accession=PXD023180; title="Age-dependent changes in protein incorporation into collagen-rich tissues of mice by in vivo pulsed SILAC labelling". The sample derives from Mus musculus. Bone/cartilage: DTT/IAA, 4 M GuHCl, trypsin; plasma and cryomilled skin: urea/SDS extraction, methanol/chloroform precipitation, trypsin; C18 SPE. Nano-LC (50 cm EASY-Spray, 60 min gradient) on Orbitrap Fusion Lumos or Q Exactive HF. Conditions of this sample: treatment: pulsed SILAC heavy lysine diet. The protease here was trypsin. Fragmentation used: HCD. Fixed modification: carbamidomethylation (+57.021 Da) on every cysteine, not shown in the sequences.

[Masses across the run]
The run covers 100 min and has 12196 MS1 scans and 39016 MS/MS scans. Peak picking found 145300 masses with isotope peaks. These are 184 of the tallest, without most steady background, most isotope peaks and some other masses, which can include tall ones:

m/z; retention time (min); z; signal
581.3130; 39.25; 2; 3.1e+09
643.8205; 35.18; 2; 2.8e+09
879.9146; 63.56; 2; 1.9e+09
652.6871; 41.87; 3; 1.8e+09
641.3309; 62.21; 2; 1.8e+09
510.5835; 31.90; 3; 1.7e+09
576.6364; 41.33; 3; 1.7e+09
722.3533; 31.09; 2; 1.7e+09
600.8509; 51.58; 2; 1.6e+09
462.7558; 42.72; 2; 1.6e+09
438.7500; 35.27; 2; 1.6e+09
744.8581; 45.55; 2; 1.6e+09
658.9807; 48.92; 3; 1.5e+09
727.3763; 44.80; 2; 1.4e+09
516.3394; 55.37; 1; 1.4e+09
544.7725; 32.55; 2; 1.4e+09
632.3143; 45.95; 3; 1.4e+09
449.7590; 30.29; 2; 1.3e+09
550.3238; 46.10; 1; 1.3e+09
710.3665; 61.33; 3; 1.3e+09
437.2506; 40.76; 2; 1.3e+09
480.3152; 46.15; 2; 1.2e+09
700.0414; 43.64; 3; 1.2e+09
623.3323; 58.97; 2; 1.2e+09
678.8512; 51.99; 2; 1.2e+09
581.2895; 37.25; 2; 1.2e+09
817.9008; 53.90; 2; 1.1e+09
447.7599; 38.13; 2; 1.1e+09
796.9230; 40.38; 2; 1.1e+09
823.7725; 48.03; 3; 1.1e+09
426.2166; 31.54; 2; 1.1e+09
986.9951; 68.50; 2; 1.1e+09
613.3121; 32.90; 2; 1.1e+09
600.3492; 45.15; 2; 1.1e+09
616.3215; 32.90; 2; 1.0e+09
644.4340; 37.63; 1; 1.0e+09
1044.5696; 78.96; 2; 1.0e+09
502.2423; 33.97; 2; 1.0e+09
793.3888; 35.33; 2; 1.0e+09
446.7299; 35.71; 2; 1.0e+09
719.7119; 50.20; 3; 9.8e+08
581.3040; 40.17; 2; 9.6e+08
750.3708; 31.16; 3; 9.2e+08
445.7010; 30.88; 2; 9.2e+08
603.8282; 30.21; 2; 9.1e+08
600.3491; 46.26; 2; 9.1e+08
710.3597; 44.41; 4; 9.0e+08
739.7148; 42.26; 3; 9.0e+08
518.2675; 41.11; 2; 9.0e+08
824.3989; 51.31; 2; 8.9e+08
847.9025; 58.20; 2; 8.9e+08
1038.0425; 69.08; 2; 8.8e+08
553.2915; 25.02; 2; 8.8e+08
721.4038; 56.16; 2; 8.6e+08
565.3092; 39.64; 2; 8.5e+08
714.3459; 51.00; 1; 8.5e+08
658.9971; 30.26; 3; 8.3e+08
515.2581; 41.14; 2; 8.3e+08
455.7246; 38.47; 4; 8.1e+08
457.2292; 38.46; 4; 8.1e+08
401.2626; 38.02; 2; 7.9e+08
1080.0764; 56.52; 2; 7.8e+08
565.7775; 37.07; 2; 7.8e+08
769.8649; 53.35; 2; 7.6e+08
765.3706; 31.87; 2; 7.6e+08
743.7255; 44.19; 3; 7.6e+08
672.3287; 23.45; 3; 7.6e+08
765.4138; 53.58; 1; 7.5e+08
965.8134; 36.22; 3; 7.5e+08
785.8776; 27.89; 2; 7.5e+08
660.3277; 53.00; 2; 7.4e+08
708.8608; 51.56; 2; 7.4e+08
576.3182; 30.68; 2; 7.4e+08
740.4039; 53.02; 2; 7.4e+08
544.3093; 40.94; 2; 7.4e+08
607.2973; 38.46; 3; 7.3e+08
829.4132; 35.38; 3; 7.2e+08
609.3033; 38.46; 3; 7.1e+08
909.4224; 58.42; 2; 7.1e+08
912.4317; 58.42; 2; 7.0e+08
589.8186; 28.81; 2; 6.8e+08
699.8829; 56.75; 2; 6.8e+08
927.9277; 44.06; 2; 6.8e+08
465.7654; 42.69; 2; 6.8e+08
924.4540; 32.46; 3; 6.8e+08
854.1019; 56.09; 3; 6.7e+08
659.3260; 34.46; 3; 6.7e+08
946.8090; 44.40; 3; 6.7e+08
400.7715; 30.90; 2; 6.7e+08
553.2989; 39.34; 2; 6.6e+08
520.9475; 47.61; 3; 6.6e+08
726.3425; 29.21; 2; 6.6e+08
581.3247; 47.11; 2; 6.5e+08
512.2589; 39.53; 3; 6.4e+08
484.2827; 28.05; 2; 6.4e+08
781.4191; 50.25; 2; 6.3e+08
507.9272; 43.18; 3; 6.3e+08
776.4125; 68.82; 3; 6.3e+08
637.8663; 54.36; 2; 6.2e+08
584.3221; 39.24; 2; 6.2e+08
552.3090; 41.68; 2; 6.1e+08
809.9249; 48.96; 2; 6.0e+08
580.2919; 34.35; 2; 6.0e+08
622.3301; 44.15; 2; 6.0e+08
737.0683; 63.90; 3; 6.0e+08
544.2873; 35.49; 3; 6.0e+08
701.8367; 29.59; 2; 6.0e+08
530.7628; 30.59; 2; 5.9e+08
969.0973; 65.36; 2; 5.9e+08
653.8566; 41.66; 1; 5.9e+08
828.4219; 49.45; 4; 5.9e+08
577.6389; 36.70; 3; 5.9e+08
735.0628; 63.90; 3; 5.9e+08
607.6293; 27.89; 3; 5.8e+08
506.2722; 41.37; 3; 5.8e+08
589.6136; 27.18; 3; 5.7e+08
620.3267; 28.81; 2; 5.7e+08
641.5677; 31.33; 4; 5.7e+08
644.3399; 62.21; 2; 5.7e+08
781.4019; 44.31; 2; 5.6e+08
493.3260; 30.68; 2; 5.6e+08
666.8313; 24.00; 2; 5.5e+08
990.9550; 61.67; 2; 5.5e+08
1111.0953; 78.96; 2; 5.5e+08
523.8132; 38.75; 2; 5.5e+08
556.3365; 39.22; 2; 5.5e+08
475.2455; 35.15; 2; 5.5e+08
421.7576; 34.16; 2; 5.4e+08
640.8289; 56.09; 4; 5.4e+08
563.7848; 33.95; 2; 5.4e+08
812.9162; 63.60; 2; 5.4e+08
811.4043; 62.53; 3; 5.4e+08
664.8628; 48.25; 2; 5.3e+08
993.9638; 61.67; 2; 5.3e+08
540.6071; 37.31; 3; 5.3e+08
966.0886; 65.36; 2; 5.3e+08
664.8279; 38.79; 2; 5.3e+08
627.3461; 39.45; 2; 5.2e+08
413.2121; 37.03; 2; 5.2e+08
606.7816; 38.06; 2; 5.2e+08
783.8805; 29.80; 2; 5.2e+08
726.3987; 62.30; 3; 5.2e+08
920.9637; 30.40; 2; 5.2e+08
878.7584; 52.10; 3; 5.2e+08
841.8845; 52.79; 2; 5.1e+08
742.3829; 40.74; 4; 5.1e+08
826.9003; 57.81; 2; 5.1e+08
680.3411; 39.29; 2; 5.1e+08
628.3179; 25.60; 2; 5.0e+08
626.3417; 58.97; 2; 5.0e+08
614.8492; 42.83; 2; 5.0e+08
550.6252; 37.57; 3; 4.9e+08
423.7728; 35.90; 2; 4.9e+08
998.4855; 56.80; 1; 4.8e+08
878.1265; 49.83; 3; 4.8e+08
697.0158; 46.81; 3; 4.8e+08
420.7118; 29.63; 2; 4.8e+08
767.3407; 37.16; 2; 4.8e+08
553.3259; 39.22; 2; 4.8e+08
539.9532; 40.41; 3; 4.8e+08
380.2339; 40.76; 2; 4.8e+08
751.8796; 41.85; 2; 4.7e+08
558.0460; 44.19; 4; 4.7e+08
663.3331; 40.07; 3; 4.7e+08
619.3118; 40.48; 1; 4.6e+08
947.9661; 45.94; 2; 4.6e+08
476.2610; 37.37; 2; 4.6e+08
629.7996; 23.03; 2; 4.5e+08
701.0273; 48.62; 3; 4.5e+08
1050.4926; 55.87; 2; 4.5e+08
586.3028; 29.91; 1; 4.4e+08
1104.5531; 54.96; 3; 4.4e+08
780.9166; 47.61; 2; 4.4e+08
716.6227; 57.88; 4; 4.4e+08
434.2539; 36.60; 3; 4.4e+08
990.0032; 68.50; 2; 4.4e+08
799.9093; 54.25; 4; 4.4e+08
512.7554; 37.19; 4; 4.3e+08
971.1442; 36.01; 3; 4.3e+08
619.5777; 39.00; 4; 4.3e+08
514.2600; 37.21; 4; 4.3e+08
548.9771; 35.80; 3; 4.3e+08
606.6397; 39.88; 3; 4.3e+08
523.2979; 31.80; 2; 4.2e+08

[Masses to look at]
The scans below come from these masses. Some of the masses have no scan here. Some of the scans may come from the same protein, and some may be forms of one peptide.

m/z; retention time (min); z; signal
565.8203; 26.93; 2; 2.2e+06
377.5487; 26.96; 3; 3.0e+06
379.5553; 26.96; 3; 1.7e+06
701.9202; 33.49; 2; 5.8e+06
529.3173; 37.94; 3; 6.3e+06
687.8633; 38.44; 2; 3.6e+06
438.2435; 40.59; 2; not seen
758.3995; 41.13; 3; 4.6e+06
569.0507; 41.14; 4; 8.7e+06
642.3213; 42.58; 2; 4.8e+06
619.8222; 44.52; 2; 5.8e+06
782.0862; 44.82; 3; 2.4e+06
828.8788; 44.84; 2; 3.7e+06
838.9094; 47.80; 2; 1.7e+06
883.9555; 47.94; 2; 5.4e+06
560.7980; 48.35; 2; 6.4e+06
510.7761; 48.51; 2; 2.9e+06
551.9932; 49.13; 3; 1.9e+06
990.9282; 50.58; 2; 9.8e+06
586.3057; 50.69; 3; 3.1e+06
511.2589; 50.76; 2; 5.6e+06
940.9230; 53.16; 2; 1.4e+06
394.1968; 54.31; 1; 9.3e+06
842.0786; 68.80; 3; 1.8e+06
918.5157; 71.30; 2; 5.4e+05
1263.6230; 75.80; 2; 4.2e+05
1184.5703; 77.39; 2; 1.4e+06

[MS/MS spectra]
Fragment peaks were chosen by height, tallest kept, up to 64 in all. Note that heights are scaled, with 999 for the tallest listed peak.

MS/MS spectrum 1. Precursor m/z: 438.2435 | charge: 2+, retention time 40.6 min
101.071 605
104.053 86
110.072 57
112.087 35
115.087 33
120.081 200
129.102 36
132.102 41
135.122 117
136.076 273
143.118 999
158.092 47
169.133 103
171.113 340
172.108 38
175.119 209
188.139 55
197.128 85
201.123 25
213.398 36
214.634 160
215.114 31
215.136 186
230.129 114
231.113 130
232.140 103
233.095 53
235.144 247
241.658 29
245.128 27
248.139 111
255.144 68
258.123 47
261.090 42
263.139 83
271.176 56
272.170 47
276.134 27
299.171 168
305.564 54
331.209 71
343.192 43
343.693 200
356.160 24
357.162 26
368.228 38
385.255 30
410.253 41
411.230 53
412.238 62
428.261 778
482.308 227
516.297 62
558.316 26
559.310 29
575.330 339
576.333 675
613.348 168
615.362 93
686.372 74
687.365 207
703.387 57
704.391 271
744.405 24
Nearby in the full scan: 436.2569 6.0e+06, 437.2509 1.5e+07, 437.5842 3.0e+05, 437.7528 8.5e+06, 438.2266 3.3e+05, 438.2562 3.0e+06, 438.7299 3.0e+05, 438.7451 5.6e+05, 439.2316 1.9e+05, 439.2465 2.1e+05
Best hit: YVMPLPR (prob. 85%)
Fragment matches:
immonium Y	136.076
a(2)	235.144
y(4)	482.308
y(1)	175.119
y(5)	613.348
immonium M	104.053
b(2)	263.139
y(2)-NH3	255.144
y(2)	272.170
y(1)-NH3	158.092
y(3)-NH3	368.228
immonium R-NH3	112.087
y(3)	385.255
y(4)²⁺	241.658
b(2)-H2O	245.128

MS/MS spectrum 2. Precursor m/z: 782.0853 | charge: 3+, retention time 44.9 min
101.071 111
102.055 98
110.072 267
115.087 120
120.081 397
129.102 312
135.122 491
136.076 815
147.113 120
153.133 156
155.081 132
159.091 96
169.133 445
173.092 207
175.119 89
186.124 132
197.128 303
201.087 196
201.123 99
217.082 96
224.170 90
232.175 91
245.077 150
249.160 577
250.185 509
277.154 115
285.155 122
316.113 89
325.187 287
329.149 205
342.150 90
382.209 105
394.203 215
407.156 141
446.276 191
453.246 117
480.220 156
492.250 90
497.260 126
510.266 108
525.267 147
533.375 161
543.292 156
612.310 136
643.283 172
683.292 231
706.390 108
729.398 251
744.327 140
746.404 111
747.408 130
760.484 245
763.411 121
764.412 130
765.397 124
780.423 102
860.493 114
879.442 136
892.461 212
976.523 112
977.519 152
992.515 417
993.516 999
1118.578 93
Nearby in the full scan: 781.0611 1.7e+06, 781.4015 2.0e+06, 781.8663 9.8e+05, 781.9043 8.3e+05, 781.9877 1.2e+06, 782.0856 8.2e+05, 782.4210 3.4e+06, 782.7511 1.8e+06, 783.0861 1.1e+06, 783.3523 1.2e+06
Best hit: YIPVQQGPVGVNVTYGGDHIPK[+6.0201] (prob. 90%)
Fragment matches:
y(9)	993.516
immonium Y	136.076
a(2)	249.160
y(2)	250.185
y(1)-H2O	135.122
internal PVQ	325.187
immonium H	110.072
b(6)	729.398
y(8)	892.461
y(1)	153.133
y(9)²⁺	497.260
internal PVQQ	453.246
b(2)	277.154
immonium Q	101.071
internal PVQQG	510.266
internal QGPV	382.209
y(2)-H2O	232.175

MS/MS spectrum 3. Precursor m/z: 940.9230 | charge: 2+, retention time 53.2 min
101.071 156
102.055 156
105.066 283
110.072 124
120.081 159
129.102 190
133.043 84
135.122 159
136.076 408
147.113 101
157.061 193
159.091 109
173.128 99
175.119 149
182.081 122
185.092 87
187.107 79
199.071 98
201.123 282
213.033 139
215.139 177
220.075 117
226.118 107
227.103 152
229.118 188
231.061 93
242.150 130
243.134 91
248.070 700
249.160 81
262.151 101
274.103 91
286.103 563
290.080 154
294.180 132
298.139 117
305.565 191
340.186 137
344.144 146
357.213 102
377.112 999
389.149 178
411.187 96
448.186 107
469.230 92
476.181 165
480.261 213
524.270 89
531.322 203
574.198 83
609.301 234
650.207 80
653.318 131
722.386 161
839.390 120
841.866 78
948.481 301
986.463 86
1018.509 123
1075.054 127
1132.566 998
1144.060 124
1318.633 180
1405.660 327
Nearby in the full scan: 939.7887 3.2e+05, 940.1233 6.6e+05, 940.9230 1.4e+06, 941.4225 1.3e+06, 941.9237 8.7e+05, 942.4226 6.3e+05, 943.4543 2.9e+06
Best hit: SCEVSGEPSPEIEWFK (prob. 99%)
Fragment matches:
b(3)	377.112
y(9)	1132.566
b(2)	248.070
y(12)	1405.660
y(7)	948.481
internal EV-CO	201.123
y(4)	609.301
y(3)	480.261
y(1)-H2O	129.102
internal EV	229.118
y(11)	1318.633
internal CEV	389.149
internal EI-CO	215.139
b(4)	476.181
y(5)	722.386
immonium F	120.081
immonium E	102.055
internal CE	290.080
internal EP	227.103
internal PEI	340.186
y(2)	294.180
internal PSPEIE	653.318
a(2)	220.075
immonium W	159.091
a(4)	448.186
y(1)	147.113
internal EPSP	411.187
internal PEIE	469.230
internal EI	243.134
internal SGE	274.103
internal PSPEI	524.270
internal PS	185.092
immonium C(cam)	133.043
internal VS	187.107

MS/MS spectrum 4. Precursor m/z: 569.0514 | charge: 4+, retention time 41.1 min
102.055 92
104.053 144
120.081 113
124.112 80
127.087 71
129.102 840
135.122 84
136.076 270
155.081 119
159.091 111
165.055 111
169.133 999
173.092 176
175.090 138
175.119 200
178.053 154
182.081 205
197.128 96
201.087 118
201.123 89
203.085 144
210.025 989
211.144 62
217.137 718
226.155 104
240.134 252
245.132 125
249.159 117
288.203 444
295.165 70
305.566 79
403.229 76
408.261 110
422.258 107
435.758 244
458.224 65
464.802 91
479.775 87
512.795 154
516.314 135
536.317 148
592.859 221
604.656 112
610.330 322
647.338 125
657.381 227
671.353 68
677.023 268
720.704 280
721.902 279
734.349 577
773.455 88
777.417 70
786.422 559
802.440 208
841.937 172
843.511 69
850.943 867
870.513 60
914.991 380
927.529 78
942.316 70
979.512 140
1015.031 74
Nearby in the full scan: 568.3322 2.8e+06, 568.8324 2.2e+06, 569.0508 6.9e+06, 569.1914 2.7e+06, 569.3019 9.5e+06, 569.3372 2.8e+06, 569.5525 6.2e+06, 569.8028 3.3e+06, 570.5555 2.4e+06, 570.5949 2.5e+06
Best hit: IMAEKEEEELLRPVTTTQR (prob. 99%)
Fragment matches:
y(14)²⁺	850.943
a(2)	217.137
y(13)²⁺	786.422
y(15)²⁺	914.991
y(15)³⁺	610.330
y(18)³⁺	720.704
y(12)²⁺	721.902
y(17)³⁺	677.023
y(11)²⁺	657.381
y(10)²⁺	592.859
y(7)	802.440
y(1)	175.119
y(14)-H2O²⁺	841.937
y(9)²⁺	536.317
immonium M	104.053
y(16)²⁺	979.512
b(2)	245.132
immonium E	102.055
y(8)²⁺	479.775
y(17)²⁺	1015.031
y(13)-H2O²⁺	777.417
internal AEKE	458.224

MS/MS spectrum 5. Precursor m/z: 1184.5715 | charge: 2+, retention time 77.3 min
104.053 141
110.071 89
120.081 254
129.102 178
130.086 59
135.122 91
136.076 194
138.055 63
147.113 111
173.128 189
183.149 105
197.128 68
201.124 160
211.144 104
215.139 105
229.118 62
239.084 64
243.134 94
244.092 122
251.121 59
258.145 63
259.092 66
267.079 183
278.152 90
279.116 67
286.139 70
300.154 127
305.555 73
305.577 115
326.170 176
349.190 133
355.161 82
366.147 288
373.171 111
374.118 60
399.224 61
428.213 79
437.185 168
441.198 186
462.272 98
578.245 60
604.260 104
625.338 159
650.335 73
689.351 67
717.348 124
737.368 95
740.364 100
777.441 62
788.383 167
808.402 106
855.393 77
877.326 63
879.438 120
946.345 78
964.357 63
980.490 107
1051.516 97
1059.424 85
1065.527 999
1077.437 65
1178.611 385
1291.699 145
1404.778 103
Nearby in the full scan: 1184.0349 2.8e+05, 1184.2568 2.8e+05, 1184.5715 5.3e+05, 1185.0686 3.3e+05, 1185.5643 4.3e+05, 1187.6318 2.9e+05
Best hit: SLGDMSDEELLLPIDDYLAMK (prob. 99%)
Fragment matches:
y(9)	1065.527
y(10)	1178.611
immonium Y	136.076
a(2)	173.128
internal PIDD	441.198
y(1)-H2O	129.102
internal PID	326.170
b(2)	201.124
y(5)	625.338
y(11)	1291.699
immonium M	104.053
y(3)	349.190
internal PIDDYL	717.348
b(4)	373.171
y(1)	147.113
internal LP-CO	183.149
internal EL-CO	215.139
internal PIDDY	604.260
internal LP	211.144
y(12)	1404.778
y(6)	740.364
y(4)	462.272
internal EL	243.134
y(2)	278.152
b(10)-H2O	1059.424
b(4)-H2O	355.161
b(9)-H2O	946.345
y(7)	855.393
internal LGD	286.139
internal EE	259.092
b(10)	1077.437
b(3)	258.145
b(9)	964.357
internal ID	229.118
internal DEE	374.118
y(1)-NH3	130.086

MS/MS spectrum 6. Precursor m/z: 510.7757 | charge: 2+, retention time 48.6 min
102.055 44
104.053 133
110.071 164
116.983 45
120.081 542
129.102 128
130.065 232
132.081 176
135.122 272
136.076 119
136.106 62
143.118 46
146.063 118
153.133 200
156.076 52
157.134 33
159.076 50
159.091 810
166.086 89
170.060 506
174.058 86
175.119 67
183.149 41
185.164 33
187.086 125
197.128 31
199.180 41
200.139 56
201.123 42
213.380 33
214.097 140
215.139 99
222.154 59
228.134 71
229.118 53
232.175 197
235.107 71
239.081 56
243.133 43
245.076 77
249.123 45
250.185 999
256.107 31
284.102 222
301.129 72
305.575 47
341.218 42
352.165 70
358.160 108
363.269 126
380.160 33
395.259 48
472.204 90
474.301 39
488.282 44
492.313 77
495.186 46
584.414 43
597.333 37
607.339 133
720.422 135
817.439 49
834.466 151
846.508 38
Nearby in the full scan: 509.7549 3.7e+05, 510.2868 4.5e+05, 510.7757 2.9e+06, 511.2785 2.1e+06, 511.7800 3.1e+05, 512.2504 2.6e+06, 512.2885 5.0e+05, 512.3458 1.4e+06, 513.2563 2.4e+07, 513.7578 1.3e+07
Best hit: WNLDELPK[+6.0201] (prob. 99%)
Fragment matches:
y(2)	250.185
immonium W	159.091
y(1)-H2O	135.122
b(2)-NH3	284.102
y(1)	153.133
y(2)-H2O	232.175
y(7)	834.466
y(6)	720.422
y(5)	607.339
y(3)	363.269
internal LDE	358.160
internal NLDE	472.204
y(4)	492.313
b(2)	301.129
y(1)-NH3	136.106
y(7)-NH3	817.439
immonium E	102.055
y(4)-H2O	474.301

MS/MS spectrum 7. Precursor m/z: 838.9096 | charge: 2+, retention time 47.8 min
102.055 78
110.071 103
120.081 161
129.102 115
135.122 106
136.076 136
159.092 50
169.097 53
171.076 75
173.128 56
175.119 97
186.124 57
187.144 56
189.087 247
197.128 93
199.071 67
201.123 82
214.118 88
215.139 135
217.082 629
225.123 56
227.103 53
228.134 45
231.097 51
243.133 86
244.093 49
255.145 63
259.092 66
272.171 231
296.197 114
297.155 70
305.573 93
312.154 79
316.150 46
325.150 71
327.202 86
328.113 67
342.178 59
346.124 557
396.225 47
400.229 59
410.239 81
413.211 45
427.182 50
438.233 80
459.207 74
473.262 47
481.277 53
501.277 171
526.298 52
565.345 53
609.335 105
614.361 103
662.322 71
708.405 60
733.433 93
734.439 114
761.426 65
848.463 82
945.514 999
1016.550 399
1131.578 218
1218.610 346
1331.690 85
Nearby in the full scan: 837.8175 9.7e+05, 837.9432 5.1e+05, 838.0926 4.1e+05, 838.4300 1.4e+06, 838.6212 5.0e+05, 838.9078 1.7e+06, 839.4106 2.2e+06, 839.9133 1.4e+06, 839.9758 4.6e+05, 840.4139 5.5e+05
Best hit: SEELSDAPSFITQPR (prob. 99%)
Fragment matches:
y(8)	945.514
b(2)	217.082
b(3)	346.124
y(9)	1016.550
y(11)	1218.610
a(2)	189.087
y(2)	272.171
y(10)	1131.578
y(4)	501.277
immonium F	120.081
internal IT	215.139
y(5)	614.361
y(1)	175.119
internal IT-H2O	197.128
internal EL	243.133
y(12)	1331.690
internal LS	201.123
y(7)	848.463
immonium E	102.055
b(4)	459.207
b(2)-H2O	199.071
b(3)-H2O	328.113
internal EE	259.092
y(6)	761.426
y(2)-NH3	255.145
y(3)	400.229
internal EL-H2O	225.123
internal LS-CO	173.128
internal IT-CO	187.144
internal AP	169.097
internal EE-CO	231.097
y(8)²⁺	473.262
internal LSD	316.150

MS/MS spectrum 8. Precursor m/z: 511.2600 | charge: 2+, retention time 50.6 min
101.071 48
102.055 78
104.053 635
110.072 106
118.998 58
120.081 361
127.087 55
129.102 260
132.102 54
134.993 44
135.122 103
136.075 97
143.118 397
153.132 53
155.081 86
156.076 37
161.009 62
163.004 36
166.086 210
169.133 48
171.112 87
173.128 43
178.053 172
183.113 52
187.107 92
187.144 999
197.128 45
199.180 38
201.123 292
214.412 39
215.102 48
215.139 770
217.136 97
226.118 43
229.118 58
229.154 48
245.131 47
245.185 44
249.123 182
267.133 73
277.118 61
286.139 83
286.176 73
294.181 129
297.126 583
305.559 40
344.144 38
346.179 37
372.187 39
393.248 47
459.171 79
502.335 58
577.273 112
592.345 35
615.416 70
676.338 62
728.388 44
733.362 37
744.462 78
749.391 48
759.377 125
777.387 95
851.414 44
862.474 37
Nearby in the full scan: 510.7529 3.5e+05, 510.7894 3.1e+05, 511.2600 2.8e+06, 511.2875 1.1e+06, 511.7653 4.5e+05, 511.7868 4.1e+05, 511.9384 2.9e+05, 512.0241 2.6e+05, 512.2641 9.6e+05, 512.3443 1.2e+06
Best hit: GLDVEDVKF (prob. 50%)
Fragment matches:
a(2)	143.118
immonium F	120.081
y(1)	166.086
y(2)	294.181
b(2)	171.112
b(3)	286.139
immonium E	102.055
y(3)	393.248
y(7)	851.414

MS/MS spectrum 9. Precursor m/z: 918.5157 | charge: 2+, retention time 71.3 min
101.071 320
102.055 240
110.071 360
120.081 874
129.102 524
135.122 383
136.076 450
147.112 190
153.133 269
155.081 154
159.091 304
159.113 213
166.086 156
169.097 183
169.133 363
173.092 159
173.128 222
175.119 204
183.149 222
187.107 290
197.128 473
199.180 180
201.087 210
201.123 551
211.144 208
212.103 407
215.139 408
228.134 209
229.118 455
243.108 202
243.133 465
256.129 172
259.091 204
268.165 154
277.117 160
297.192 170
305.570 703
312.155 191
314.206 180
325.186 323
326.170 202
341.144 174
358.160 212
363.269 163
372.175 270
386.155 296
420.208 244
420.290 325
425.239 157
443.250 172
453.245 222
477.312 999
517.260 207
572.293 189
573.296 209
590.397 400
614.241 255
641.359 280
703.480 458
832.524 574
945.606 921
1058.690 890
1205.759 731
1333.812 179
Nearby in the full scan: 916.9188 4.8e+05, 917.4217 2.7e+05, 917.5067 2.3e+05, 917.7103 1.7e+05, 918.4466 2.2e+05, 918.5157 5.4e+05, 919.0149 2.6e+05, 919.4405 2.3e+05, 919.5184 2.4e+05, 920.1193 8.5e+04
Best hit: VSSDNQFLLELIGGPLK[+6.0201] (prob. 99%)
Fragment matches:
y(5)	477.312
y(9)	945.606
y(10)	1058.690
immonium F	120.081
y(11)	1205.759
y(8)	832.524
y(7)	703.480
internal GGP	212.103
y(6)	590.397
y(1)-H2O	135.122
y(4)	420.290
internal IGGP	325.186
immonium Q	101.071
b(2)	187.107
y(1)	153.133
b(6)-NH3	614.241
immonium E	102.055
a(2)	159.113
internal IGG	228.134
b(2)-H2O	169.097
y(12)	1333.812
b(3)-H2O	256.129
y(3)	363.269
internal GPL	268.165

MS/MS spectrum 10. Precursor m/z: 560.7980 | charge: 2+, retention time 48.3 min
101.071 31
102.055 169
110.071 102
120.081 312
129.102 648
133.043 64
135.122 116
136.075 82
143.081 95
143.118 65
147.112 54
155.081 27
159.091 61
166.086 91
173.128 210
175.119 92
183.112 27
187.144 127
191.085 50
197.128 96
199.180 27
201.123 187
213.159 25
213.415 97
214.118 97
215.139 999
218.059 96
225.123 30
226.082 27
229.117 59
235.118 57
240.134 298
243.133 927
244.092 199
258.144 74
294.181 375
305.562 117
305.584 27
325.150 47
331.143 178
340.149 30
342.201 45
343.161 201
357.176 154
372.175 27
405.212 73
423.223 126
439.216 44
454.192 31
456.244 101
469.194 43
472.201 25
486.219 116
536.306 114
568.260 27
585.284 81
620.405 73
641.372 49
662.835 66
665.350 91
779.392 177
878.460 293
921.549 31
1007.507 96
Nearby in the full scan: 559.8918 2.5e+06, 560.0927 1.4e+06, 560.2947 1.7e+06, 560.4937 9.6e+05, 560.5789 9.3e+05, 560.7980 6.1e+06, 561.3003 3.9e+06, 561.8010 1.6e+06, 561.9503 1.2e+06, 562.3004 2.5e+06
Best hit: LENVSVALEF (prob. 95%)
Fragment matches:
a(2)	215.139
b(2)	243.133
immonium F	120.081
internal SVA-H2O	240.134
y(8)	878.460
internal ENV	343.161
immonium E	102.055
b(3)	357.176
b(4)	456.244
y(9)	1007.507
y(1)	166.086
y(6)	665.350
internal SVA	258.144
internal ENV-H2O	325.150
b(4)-NH3	439.216
b(2)-H2O	225.123
b(3)-NH3	340.149

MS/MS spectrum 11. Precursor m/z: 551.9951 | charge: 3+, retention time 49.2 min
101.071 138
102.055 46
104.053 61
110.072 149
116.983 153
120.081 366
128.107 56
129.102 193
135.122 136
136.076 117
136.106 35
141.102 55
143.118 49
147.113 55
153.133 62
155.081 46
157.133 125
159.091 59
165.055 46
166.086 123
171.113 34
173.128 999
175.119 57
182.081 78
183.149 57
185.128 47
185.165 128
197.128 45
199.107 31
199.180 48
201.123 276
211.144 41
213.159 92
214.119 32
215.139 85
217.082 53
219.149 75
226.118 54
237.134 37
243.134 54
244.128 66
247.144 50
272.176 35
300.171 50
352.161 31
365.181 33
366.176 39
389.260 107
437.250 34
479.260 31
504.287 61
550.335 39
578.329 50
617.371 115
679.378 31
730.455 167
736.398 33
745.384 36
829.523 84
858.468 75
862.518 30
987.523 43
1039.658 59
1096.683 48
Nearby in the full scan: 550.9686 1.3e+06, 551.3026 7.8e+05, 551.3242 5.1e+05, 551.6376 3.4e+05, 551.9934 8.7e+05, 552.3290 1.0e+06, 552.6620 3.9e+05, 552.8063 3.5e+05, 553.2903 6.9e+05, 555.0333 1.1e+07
Best hit: TVSGVNGPLVILDHVK[+6.0201] (prob. 99%)
Fragment matches:
a(2)	173.128
b(2)	201.123
y(6)	730.455
immonium H	110.072
y(1)-H2O	135.122
y(5)	617.371
y(3)	389.260
y(7)	829.523
internal VSG	244.128
y(1)	153.133
y(4)	504.287
y(9)	1039.658
internal VSG-H2O	226.118
y(10)	1096.683
internal LDH	366.176
y(1)-NH3	136.106
internal ILDH	479.260
internal DHV	352.161

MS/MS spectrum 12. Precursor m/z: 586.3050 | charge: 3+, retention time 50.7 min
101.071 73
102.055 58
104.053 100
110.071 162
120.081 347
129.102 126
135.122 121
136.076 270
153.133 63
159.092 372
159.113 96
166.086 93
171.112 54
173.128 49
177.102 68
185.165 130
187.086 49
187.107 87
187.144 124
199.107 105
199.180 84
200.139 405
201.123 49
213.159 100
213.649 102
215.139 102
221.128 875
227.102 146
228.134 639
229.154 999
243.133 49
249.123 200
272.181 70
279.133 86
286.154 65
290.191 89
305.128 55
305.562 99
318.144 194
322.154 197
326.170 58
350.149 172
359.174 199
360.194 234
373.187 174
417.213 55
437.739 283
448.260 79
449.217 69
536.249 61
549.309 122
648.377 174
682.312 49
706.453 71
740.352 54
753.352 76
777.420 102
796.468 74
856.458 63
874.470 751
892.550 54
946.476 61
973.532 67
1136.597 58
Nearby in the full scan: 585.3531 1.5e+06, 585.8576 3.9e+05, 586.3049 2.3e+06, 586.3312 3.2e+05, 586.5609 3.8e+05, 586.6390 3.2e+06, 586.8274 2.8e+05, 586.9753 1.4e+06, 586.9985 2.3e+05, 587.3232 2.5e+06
Best hit: TFSVWYVPEVTGTHK[+6.0201] (prob. 99%)
Fragment matches:
a(2)	221.128
y(8)	874.470
immonium W	159.092
immonium F	120.081
y(8)²⁺	437.739
immonium Y	136.076
b(2)	249.123
internal WY-CO	322.154
b(3)-H2O	318.144
y(6)	648.377
internal SVW	373.187
internal WY	350.149
immonium H	110.071
internal PE	227.102
y(5)	549.309
y(1)-H2O	135.122
internal PE-CO	199.107
y(7)	777.420
internal SV-CO	159.113
y(2)	290.191
internal SV	187.107
y(4)	448.260
y(2)-H2O	272.181
internal VWY	449.217
y(9)	973.532
internal VW	286.154
y(8)-H2O	856.458
y(1)	153.133
internal SVWY	536.249
y(10)	1136.597
immonium E	102.055
internal VPE	326.170
b(4)-H2O	417.213
internal VT	201.123
internal VT-CO	173.128

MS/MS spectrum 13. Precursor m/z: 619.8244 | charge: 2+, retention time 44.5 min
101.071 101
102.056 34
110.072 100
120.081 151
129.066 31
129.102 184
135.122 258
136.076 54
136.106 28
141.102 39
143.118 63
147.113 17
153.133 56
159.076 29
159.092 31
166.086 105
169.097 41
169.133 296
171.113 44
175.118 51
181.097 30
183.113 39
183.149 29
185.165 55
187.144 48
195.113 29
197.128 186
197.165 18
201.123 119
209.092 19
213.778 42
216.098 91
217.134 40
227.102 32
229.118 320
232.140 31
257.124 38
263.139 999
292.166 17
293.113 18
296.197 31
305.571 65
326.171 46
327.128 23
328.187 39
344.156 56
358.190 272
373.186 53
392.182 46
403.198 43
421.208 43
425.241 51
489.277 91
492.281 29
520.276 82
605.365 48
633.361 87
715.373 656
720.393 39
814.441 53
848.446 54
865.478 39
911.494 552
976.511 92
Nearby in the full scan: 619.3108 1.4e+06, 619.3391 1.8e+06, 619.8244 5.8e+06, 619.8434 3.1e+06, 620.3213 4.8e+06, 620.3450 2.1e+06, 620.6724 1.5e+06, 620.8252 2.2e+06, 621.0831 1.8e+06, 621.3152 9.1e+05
Best hit: KYEVLSQQPF (prob. 99%)
Fragment matches:
y(2)	263.139
immonium F	120.081
y(1)	166.086
immonium Q	101.071
b(8)	976.511
b(5)	633.361
b(4)	520.276
internal SQQ	344.156
immonium Y	136.076
b(7)	848.446
y(3)-H2O	373.186
a(5)	605.365
internal YEV	392.182
b(3)-H2O	403.198
b(3)	421.208
b(6)	720.393
immonium E	102.056
a(4)	492.281
b(2)	292.166

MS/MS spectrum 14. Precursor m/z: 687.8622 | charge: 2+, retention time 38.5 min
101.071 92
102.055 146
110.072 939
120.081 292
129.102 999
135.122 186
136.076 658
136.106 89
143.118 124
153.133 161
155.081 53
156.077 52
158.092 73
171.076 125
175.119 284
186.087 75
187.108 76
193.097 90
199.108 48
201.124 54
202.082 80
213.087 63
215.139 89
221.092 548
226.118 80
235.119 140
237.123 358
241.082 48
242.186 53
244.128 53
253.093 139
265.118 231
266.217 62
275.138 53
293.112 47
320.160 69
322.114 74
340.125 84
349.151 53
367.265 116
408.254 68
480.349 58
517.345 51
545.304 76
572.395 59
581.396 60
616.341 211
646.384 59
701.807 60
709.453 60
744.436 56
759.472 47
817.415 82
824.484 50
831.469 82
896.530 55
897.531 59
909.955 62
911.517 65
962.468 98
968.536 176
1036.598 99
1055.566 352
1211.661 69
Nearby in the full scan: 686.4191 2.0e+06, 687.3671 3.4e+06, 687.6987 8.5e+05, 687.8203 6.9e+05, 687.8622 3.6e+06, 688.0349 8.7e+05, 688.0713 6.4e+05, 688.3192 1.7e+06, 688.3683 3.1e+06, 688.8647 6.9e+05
Best hit: YGVSGSDQTLTIK[+6.0201] (prob. 99%)
Fragment matches:
immonium Y	136.076
b(2)	221.092
y(10)	1055.566
y(1)-H2O	135.122
y(9)	968.536
y(1)	153.133
y(3)	367.265
immonium Q	101.071
a(2)	193.097
y(1)-NH3	136.106
internal GVS-H2O	226.118
b(3)	320.160
y(12)	1211.661
y(8)	911.517
y(2)	266.217
y(5)	581.396
y(6)	709.453
y(4)	480.349
internal GVS	244.128
y(7)	824.484

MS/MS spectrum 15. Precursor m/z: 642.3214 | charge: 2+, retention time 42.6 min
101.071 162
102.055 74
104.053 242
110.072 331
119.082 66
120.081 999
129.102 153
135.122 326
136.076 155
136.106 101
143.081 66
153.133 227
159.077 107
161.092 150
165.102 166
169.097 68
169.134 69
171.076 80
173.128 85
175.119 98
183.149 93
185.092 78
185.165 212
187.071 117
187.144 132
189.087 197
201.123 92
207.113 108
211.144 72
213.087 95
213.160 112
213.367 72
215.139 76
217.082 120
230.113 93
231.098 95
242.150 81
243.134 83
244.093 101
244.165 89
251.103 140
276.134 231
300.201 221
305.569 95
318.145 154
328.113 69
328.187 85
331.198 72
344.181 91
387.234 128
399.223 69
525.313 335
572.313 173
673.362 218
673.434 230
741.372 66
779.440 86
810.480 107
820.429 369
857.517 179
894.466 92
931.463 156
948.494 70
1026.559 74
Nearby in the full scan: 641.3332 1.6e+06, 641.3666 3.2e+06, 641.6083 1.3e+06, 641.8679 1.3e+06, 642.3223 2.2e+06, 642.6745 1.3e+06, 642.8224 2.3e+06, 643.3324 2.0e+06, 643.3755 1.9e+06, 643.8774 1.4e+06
Best hit: TSFQFTGQSFK[+6.0201] (prob. 99%)
Fragment matches:
immonium F	120.081
y(7)	820.429
y(1)-H2O	135.122
y(1)	153.133
y(2)	300.201
y(6)	673.362
b(2)	189.087
y(5)	572.313
immonium Q	101.071
y(8)-NH3	931.463
b(3)-H2O	318.145
a(2)	161.092
y(3)	387.234
y(1)-NH3	136.106
b(2)-H2O	171.076
y(8)	948.494

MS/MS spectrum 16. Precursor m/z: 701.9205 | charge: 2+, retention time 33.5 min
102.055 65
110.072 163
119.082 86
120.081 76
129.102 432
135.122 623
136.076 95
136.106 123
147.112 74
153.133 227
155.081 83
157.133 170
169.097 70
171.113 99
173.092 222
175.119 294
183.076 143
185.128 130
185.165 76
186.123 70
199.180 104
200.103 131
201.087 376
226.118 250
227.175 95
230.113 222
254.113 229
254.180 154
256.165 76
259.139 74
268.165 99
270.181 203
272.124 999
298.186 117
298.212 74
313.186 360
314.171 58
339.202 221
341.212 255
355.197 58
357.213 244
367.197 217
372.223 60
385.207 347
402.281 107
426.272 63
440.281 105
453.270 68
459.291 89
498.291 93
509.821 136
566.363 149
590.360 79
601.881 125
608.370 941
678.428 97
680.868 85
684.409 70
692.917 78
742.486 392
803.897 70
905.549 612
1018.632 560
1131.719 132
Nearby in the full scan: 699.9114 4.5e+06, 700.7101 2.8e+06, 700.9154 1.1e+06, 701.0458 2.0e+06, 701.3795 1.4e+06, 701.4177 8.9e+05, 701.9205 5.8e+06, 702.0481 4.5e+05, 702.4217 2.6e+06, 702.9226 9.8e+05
Best hit: EAAILYK[+6.0201]PAVSTK[+6.0201] (prob. 99%)
Fragment matches:
b(3)	272.124
y(6)	608.370
y(1)-H2O	135.122
y(8)	905.549
y(9)	1018.632
y(7)	742.486
b(2)	201.087
b(4)	385.207
y(3)	341.212
a(4)	357.213
b(3)-H2O	254.113
y(1)	153.133
a(2)	173.092
b(4)-H2O	367.197
internal AI-CO	157.133
y(2)	254.180
y(10)²⁺	566.363
b(2)-H2O	183.076
y(9)²⁺	509.821
y(10)	1131.719
internal AI	185.128
y(11)²⁺	601.881
y(1)-NH3	136.106
internal YK[+6.0201]	298.186
internal K[+6.0201]PAV	402.281
y(4)	440.281
internal IL-CO	199.180
internal AV	171.113
internal PAV	268.165
internal IL	227.175
immonium Y	136.076
b(5)	498.291
y(6)-H2O	590.360
parent-H2O²⁺	692.917
internal AAI	256.165
internal AIL	298.212
internal PA	169.097
a(1)	102.055
internal PAVS	355.197

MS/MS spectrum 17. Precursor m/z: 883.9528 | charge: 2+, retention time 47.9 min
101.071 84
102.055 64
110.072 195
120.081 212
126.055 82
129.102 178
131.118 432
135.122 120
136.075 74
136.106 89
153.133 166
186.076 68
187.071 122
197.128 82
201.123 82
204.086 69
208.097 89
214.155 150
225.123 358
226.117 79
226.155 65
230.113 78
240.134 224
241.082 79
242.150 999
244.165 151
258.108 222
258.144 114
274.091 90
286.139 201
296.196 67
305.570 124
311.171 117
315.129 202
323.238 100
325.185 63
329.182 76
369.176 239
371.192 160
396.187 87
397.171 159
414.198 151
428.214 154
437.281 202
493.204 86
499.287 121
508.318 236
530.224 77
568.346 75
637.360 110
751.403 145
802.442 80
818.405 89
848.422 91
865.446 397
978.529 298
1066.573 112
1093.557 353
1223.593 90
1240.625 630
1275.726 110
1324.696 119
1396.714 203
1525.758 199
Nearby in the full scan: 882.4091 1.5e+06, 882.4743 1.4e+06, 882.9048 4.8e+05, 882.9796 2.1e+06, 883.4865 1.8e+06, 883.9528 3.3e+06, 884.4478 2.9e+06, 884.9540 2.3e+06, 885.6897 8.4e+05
Best hit: IQEGVFDINNEANGIK[+6.0201] (prob. 99%)
Fragment matches:
b(2)	242.150
y(11)	1240.625
y(8)	865.446
b(2)-NH3	225.123
y(10)	1093.557
y(9)	978.529
y(5)	508.318
internal QE	258.108
immonium F	120.081
y(13)	1396.714
internal QEG	315.129
y(4)	437.281
internal EGV	286.139
y(14)	1525.758
y(1)	153.133
b(3)	371.192
b(4)	428.214
internal QEGV	414.198
a(2)	214.155
y(7)	751.403
internal EG	187.071
y(1)-H2O	135.122
y(6)	637.360
y(3)	323.238
y(8)-NH3	848.422
y(11)-NH3	1223.593
y(15)-H2O²⁺	818.405
y(1)-NH3	136.106
immonium Q	101.071
internal QE-CO	230.113
immonium E	102.055

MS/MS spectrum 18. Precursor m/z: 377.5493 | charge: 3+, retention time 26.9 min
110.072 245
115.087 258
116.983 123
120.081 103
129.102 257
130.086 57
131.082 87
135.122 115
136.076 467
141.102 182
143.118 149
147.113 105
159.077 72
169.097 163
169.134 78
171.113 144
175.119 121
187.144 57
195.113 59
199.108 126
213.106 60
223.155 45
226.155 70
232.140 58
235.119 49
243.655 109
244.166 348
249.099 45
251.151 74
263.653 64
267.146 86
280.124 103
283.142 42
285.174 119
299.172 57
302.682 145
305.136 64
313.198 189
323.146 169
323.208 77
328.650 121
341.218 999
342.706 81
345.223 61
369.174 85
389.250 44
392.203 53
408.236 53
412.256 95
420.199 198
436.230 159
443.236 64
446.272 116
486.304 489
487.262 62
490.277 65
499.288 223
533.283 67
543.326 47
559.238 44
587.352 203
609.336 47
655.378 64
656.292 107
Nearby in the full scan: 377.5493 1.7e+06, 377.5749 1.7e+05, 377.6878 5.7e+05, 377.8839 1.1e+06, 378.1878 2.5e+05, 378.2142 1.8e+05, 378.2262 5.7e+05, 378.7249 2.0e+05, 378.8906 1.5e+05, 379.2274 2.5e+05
Best hit: GQHLPVSAPPK (prob. 99%)
Fragment matches:
y(3)	341.218
y(2)	244.166
y(1)-H2O	129.102
immonium H	110.072
y(5)	499.288
b(3)	323.146
b(4)	436.230
y(3)²⁺	171.113
y(1)	147.113
y(4)	412.256
b(5)²⁺	267.146
y(3)-H2O	323.208
y(2)-H2O	226.155
b(5)	533.283
b(3)-H2O	305.136
y(1)-NH3	130.086
a(4)	408.236

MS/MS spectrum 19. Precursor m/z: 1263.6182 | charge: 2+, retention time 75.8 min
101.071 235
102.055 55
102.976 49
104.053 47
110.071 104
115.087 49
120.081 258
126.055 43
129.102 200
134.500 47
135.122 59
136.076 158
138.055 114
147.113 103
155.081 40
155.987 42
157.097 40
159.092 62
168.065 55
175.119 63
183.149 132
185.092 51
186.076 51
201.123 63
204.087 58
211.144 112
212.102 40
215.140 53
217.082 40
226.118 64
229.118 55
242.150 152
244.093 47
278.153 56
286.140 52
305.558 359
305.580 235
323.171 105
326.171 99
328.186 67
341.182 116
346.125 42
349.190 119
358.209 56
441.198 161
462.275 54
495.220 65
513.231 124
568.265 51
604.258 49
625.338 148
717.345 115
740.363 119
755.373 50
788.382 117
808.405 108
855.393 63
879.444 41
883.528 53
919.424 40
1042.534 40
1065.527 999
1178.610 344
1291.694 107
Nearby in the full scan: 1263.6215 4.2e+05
Best hit: RSLGDMSDEELLLPIDDYLAMK picked at isotope +2 (prob. 90%)
Fragment matches:
y(9)	1065.527
y(10)	1178.610
y(1)-H2O	129.102
internal PIDD	441.198
immonium Y	136.076
y(5)	625.338
y(6)	740.363
y(3)	349.190
internal PIDDYL	717.345
y(11)	1291.694
y(1)	147.113
internal PID	326.171
y(7)	855.393
y(2)	278.153
immonium E	102.055
y(4)	462.275
internal LGD	286.140
internal PIDDY	604.258
immonium M	104.053

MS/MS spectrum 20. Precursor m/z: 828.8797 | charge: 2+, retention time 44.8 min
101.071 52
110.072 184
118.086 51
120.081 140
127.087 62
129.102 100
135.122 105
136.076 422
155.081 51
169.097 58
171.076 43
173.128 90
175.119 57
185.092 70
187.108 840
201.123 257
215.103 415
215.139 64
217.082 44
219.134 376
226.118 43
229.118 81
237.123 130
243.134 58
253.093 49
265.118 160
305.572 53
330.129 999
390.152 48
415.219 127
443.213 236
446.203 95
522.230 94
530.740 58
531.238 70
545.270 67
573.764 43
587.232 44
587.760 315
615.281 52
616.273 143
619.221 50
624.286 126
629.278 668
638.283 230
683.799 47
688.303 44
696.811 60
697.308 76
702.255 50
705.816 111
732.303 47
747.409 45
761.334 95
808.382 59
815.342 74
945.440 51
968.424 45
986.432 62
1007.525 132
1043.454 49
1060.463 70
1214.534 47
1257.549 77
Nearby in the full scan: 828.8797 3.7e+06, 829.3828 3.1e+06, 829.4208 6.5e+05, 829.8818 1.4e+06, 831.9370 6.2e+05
Best hit: DVDIIDHHDNTYTV (prob. 99%)
Fragment matches:
b(3)	330.129
a(2)	187.108
b(11)-H2O²⁺	629.278
immonium Y	136.076
b(2)	215.103
y(2)	219.134
b(10)²⁺	587.760
y(2)-H2O	201.123
b(4)	443.213
b(11)²⁺	638.283
immonium H	110.072
internal TY	265.118
internal TY-CO	237.123
a(4)	415.219
b(13)-H2O²⁺	761.334
internal DI	229.118
b(11)-H2O	1257.549
b(9)	1060.463
b(9)²⁺ iso1	531.238
y(8)	986.432
b(7)	808.382
b(9)²⁺	530.740
y(1)	118.086
b(8)	945.440
internal DH	253.093
internal DHH	390.152
y(10)	1214.534
y(8)-H2O	968.424

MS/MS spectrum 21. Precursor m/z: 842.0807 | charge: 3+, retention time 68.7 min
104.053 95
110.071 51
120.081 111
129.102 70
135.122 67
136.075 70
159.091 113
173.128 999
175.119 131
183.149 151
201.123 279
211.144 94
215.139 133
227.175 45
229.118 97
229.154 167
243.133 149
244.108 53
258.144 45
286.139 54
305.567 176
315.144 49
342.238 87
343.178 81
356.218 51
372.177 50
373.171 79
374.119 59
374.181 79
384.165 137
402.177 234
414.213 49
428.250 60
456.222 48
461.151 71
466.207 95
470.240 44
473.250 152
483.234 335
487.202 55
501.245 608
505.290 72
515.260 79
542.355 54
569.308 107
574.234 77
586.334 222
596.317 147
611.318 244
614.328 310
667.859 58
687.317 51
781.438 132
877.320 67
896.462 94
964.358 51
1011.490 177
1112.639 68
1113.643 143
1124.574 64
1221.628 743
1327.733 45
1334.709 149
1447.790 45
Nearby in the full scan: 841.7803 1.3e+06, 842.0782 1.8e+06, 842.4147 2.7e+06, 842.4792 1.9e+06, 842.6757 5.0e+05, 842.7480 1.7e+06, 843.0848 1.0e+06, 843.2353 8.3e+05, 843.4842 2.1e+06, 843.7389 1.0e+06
Against scan 5, this peptide measures about 156.09 Da heavier. Shared peaks include that scan's b(2), b(3), b(4) and b(9). Moved by the same mass: that scan's y(3) to 505.290 (y(4) here), y(5) to 781.438 (y(6) here), y(6) to 896.462 (y(7) here), y(7) to 1011.490 (y(8) here), y(9) to 1221.628 (y(10) here).
Best hit: SLGDMSDEELLLPIDDYLAMKR (prob. 99%)
Fragment matches:
a(2)	173.128
y(10)	1221.628
b(2)	201.123
y(10)²⁺	611.318
y(8)	1011.490
internal LP-CO	183.149
y(11)	1334.709
internal EL	243.133
internal EL-CO	215.139
y(6)	781.438
y(1)	175.119
internal ID	229.118
immonium M	104.053
y(7)	896.462
internal LP	211.144
b(4)	373.171
y(4)	505.290
internal SDEE	461.151
immonium Y	136.075
y(9)	1124.574
internal DEE	374.119
y(11)²⁺	667.859
internal DEEL	487.202
internal LGD	286.139
internal ELL	356.218
b(9)	964.358
internal EEL	372.177
y(12)	1447.790
b(3)	258.144
internal LL	227.175

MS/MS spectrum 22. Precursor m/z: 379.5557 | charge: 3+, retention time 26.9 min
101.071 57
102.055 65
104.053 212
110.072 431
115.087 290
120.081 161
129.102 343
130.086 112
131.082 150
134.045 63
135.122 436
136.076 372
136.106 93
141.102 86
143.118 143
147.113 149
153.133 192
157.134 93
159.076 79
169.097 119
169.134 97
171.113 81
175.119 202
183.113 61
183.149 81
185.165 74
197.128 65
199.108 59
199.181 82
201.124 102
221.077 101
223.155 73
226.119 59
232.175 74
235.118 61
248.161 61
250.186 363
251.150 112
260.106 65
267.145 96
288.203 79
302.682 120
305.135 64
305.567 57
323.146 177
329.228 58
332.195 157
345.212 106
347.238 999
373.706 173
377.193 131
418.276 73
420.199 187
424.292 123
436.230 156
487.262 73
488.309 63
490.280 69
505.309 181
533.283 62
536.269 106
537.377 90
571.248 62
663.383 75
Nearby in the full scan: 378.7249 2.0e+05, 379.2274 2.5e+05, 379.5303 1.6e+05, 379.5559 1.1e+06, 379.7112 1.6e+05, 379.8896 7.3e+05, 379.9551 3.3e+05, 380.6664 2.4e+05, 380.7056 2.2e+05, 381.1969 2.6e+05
Against scan 18, this peptide measures about 6.02 Da heavier. Recurring here: that scan's b(3), b(4), b(5) and b(5)²⁺. Moved by the same mass: scan 18's y(1) to 153.133, y(2) to 250.186, y(3) to 347.238, y(4) to 418.276, y(5) to 505.309.
Best hit: GQHLPVSAPPK[+6.0201] (prob. 99%)
Fragment matches:
y(3)	347.238
y(1)-H2O	135.122
immonium H	110.072
y(2)	250.186
y(1)	153.133
y(5)	505.309
b(3)	323.146
b(4)	436.230
b(5)²⁺	267.145
y(1)-NH3	136.106
y(2)-H2O	232.175
y(4)	418.276
b(3)-H2O	305.135
b(5)	533.283
y(3)-H2O	329.228
immonium Q	101.071

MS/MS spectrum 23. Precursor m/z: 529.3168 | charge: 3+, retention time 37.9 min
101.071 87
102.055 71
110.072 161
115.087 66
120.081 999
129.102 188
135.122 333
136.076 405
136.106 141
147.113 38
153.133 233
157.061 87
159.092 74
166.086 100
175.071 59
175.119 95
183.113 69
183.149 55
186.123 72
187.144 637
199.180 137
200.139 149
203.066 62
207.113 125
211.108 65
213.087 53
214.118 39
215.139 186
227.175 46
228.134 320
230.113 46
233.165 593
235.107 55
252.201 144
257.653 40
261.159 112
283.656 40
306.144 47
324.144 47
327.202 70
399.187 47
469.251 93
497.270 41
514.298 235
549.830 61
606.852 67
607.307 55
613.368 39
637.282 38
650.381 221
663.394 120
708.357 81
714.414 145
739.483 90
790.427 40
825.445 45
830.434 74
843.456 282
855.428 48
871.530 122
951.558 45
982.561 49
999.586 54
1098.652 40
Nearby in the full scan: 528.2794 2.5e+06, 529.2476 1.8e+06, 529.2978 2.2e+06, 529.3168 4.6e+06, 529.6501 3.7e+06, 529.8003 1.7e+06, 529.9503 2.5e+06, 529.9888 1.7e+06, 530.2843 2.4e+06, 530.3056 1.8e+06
Best hit: FILNVQSK[+6.0201]PTAEVK[+6.0201] (prob. 99%)
Fragment matches:
immonium F	120.081
a(2)	233.165
y(1)-H2O	135.122
y(1)	153.133
y(6)	650.381
y(2)	252.201
y(1)-NH3	136.106
y(8)	871.530
y(12)²⁺	663.394
b(2)	261.159
immonium Q	101.071
immonium E	102.055
internal LNV	327.202
y(11)²⁺	606.852
y(10)²⁺	549.830
y(9)	999.586
y(9)-NH3	982.561
internal PTAE	399.187
y(10)	1098.652

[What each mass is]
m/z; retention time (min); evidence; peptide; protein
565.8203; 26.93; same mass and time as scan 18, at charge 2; GQHLPVSAPPK; Ttn
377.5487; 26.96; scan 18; GQHLPVSAPPK; Ttn
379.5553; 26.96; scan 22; GQHLPVSAPPK[+6.0201]; Ttn
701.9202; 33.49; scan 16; EAAILYK[+6.0201]PAVSTK[+6.0201]; Ttn
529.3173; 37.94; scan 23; FILNVQSK[+6.0201]PTAEVK[+6.0201]; Ttn
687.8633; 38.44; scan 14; YGVSGSDQTLTIK[+6.0201]; Ttn
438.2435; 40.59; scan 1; YVMPLPR; Ttn
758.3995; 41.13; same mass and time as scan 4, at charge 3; IMAEKEEEELLRPVTTTQR; Ttn
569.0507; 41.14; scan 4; IMAEKEEEELLRPVTTTQR; Ttn
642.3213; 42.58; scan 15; TSFQFTGQSFK[+6.0201]; Ttn
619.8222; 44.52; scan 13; KYEVLSQQPF; Ttn
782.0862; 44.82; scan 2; YIPVQQGPVGVNVTYGGDHIPK[+6.0201]; Flna
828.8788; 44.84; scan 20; DVDIIDHHDNTYTV; Flna
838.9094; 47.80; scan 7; SEELSDAPSFITQPR; Ttn
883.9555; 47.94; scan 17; IQEGVFDINNEANGIK[+6.0201]; Rab2a
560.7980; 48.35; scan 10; LENVSVALEF; Flna (or a close relative)
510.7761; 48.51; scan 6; WNLDELPK[+6.0201]; Ddx5
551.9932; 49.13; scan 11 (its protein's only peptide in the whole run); TVSGVNGPLVILDHVK[+6.0201]; Atp6v1b2 (rests on one peptide)
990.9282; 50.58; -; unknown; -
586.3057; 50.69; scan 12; TFSVWYVPEVTGTHK[+6.0201]; Flna
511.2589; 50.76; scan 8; GLDVEDVKF (uncertain); Ddx5 (or a close relative), if the peptide is right
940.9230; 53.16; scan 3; SCEVSGEPSPEIEWFK; Ttn
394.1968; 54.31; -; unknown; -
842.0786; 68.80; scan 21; SLGDMSDEELLLPIDDYLAMKR; Ttn
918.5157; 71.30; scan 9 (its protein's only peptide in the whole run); VSSDNQFLLELIGGPLK[+6.0201]; Thbs2 (rests on one peptide)
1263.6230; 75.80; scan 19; RSLGDMSDEELLLPIDDYLAMK picked at isotope +2; Ttn
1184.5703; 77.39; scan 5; SLGDMSDEELLLPIDDYLAMK; Ttn

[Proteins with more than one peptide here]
- Scans 1, 3, 4, 5, 7, 13, 14, 15, 16, 18, 19, 21, 22 and 23: 13 peptides of Titin (Ttn, A2ASS6). These scans cover residues 33725-33737, 33824-33830, 33874-33896, 33985-34003, 34148-34157, 34182-34195, 34498-34508, 34591-34601, 34874-34886, 34916-34930 and 34943-34958 of its 35213 residues.
- Scans 2, 10, 12 and 20: 4 peptides of Filamin-A (Flna, Q8BTM8). These scans cover residues 104-113, 341-355, 922-935 and 937-958 of its 2647 residues. 1 of the peptides could also come from a close relative.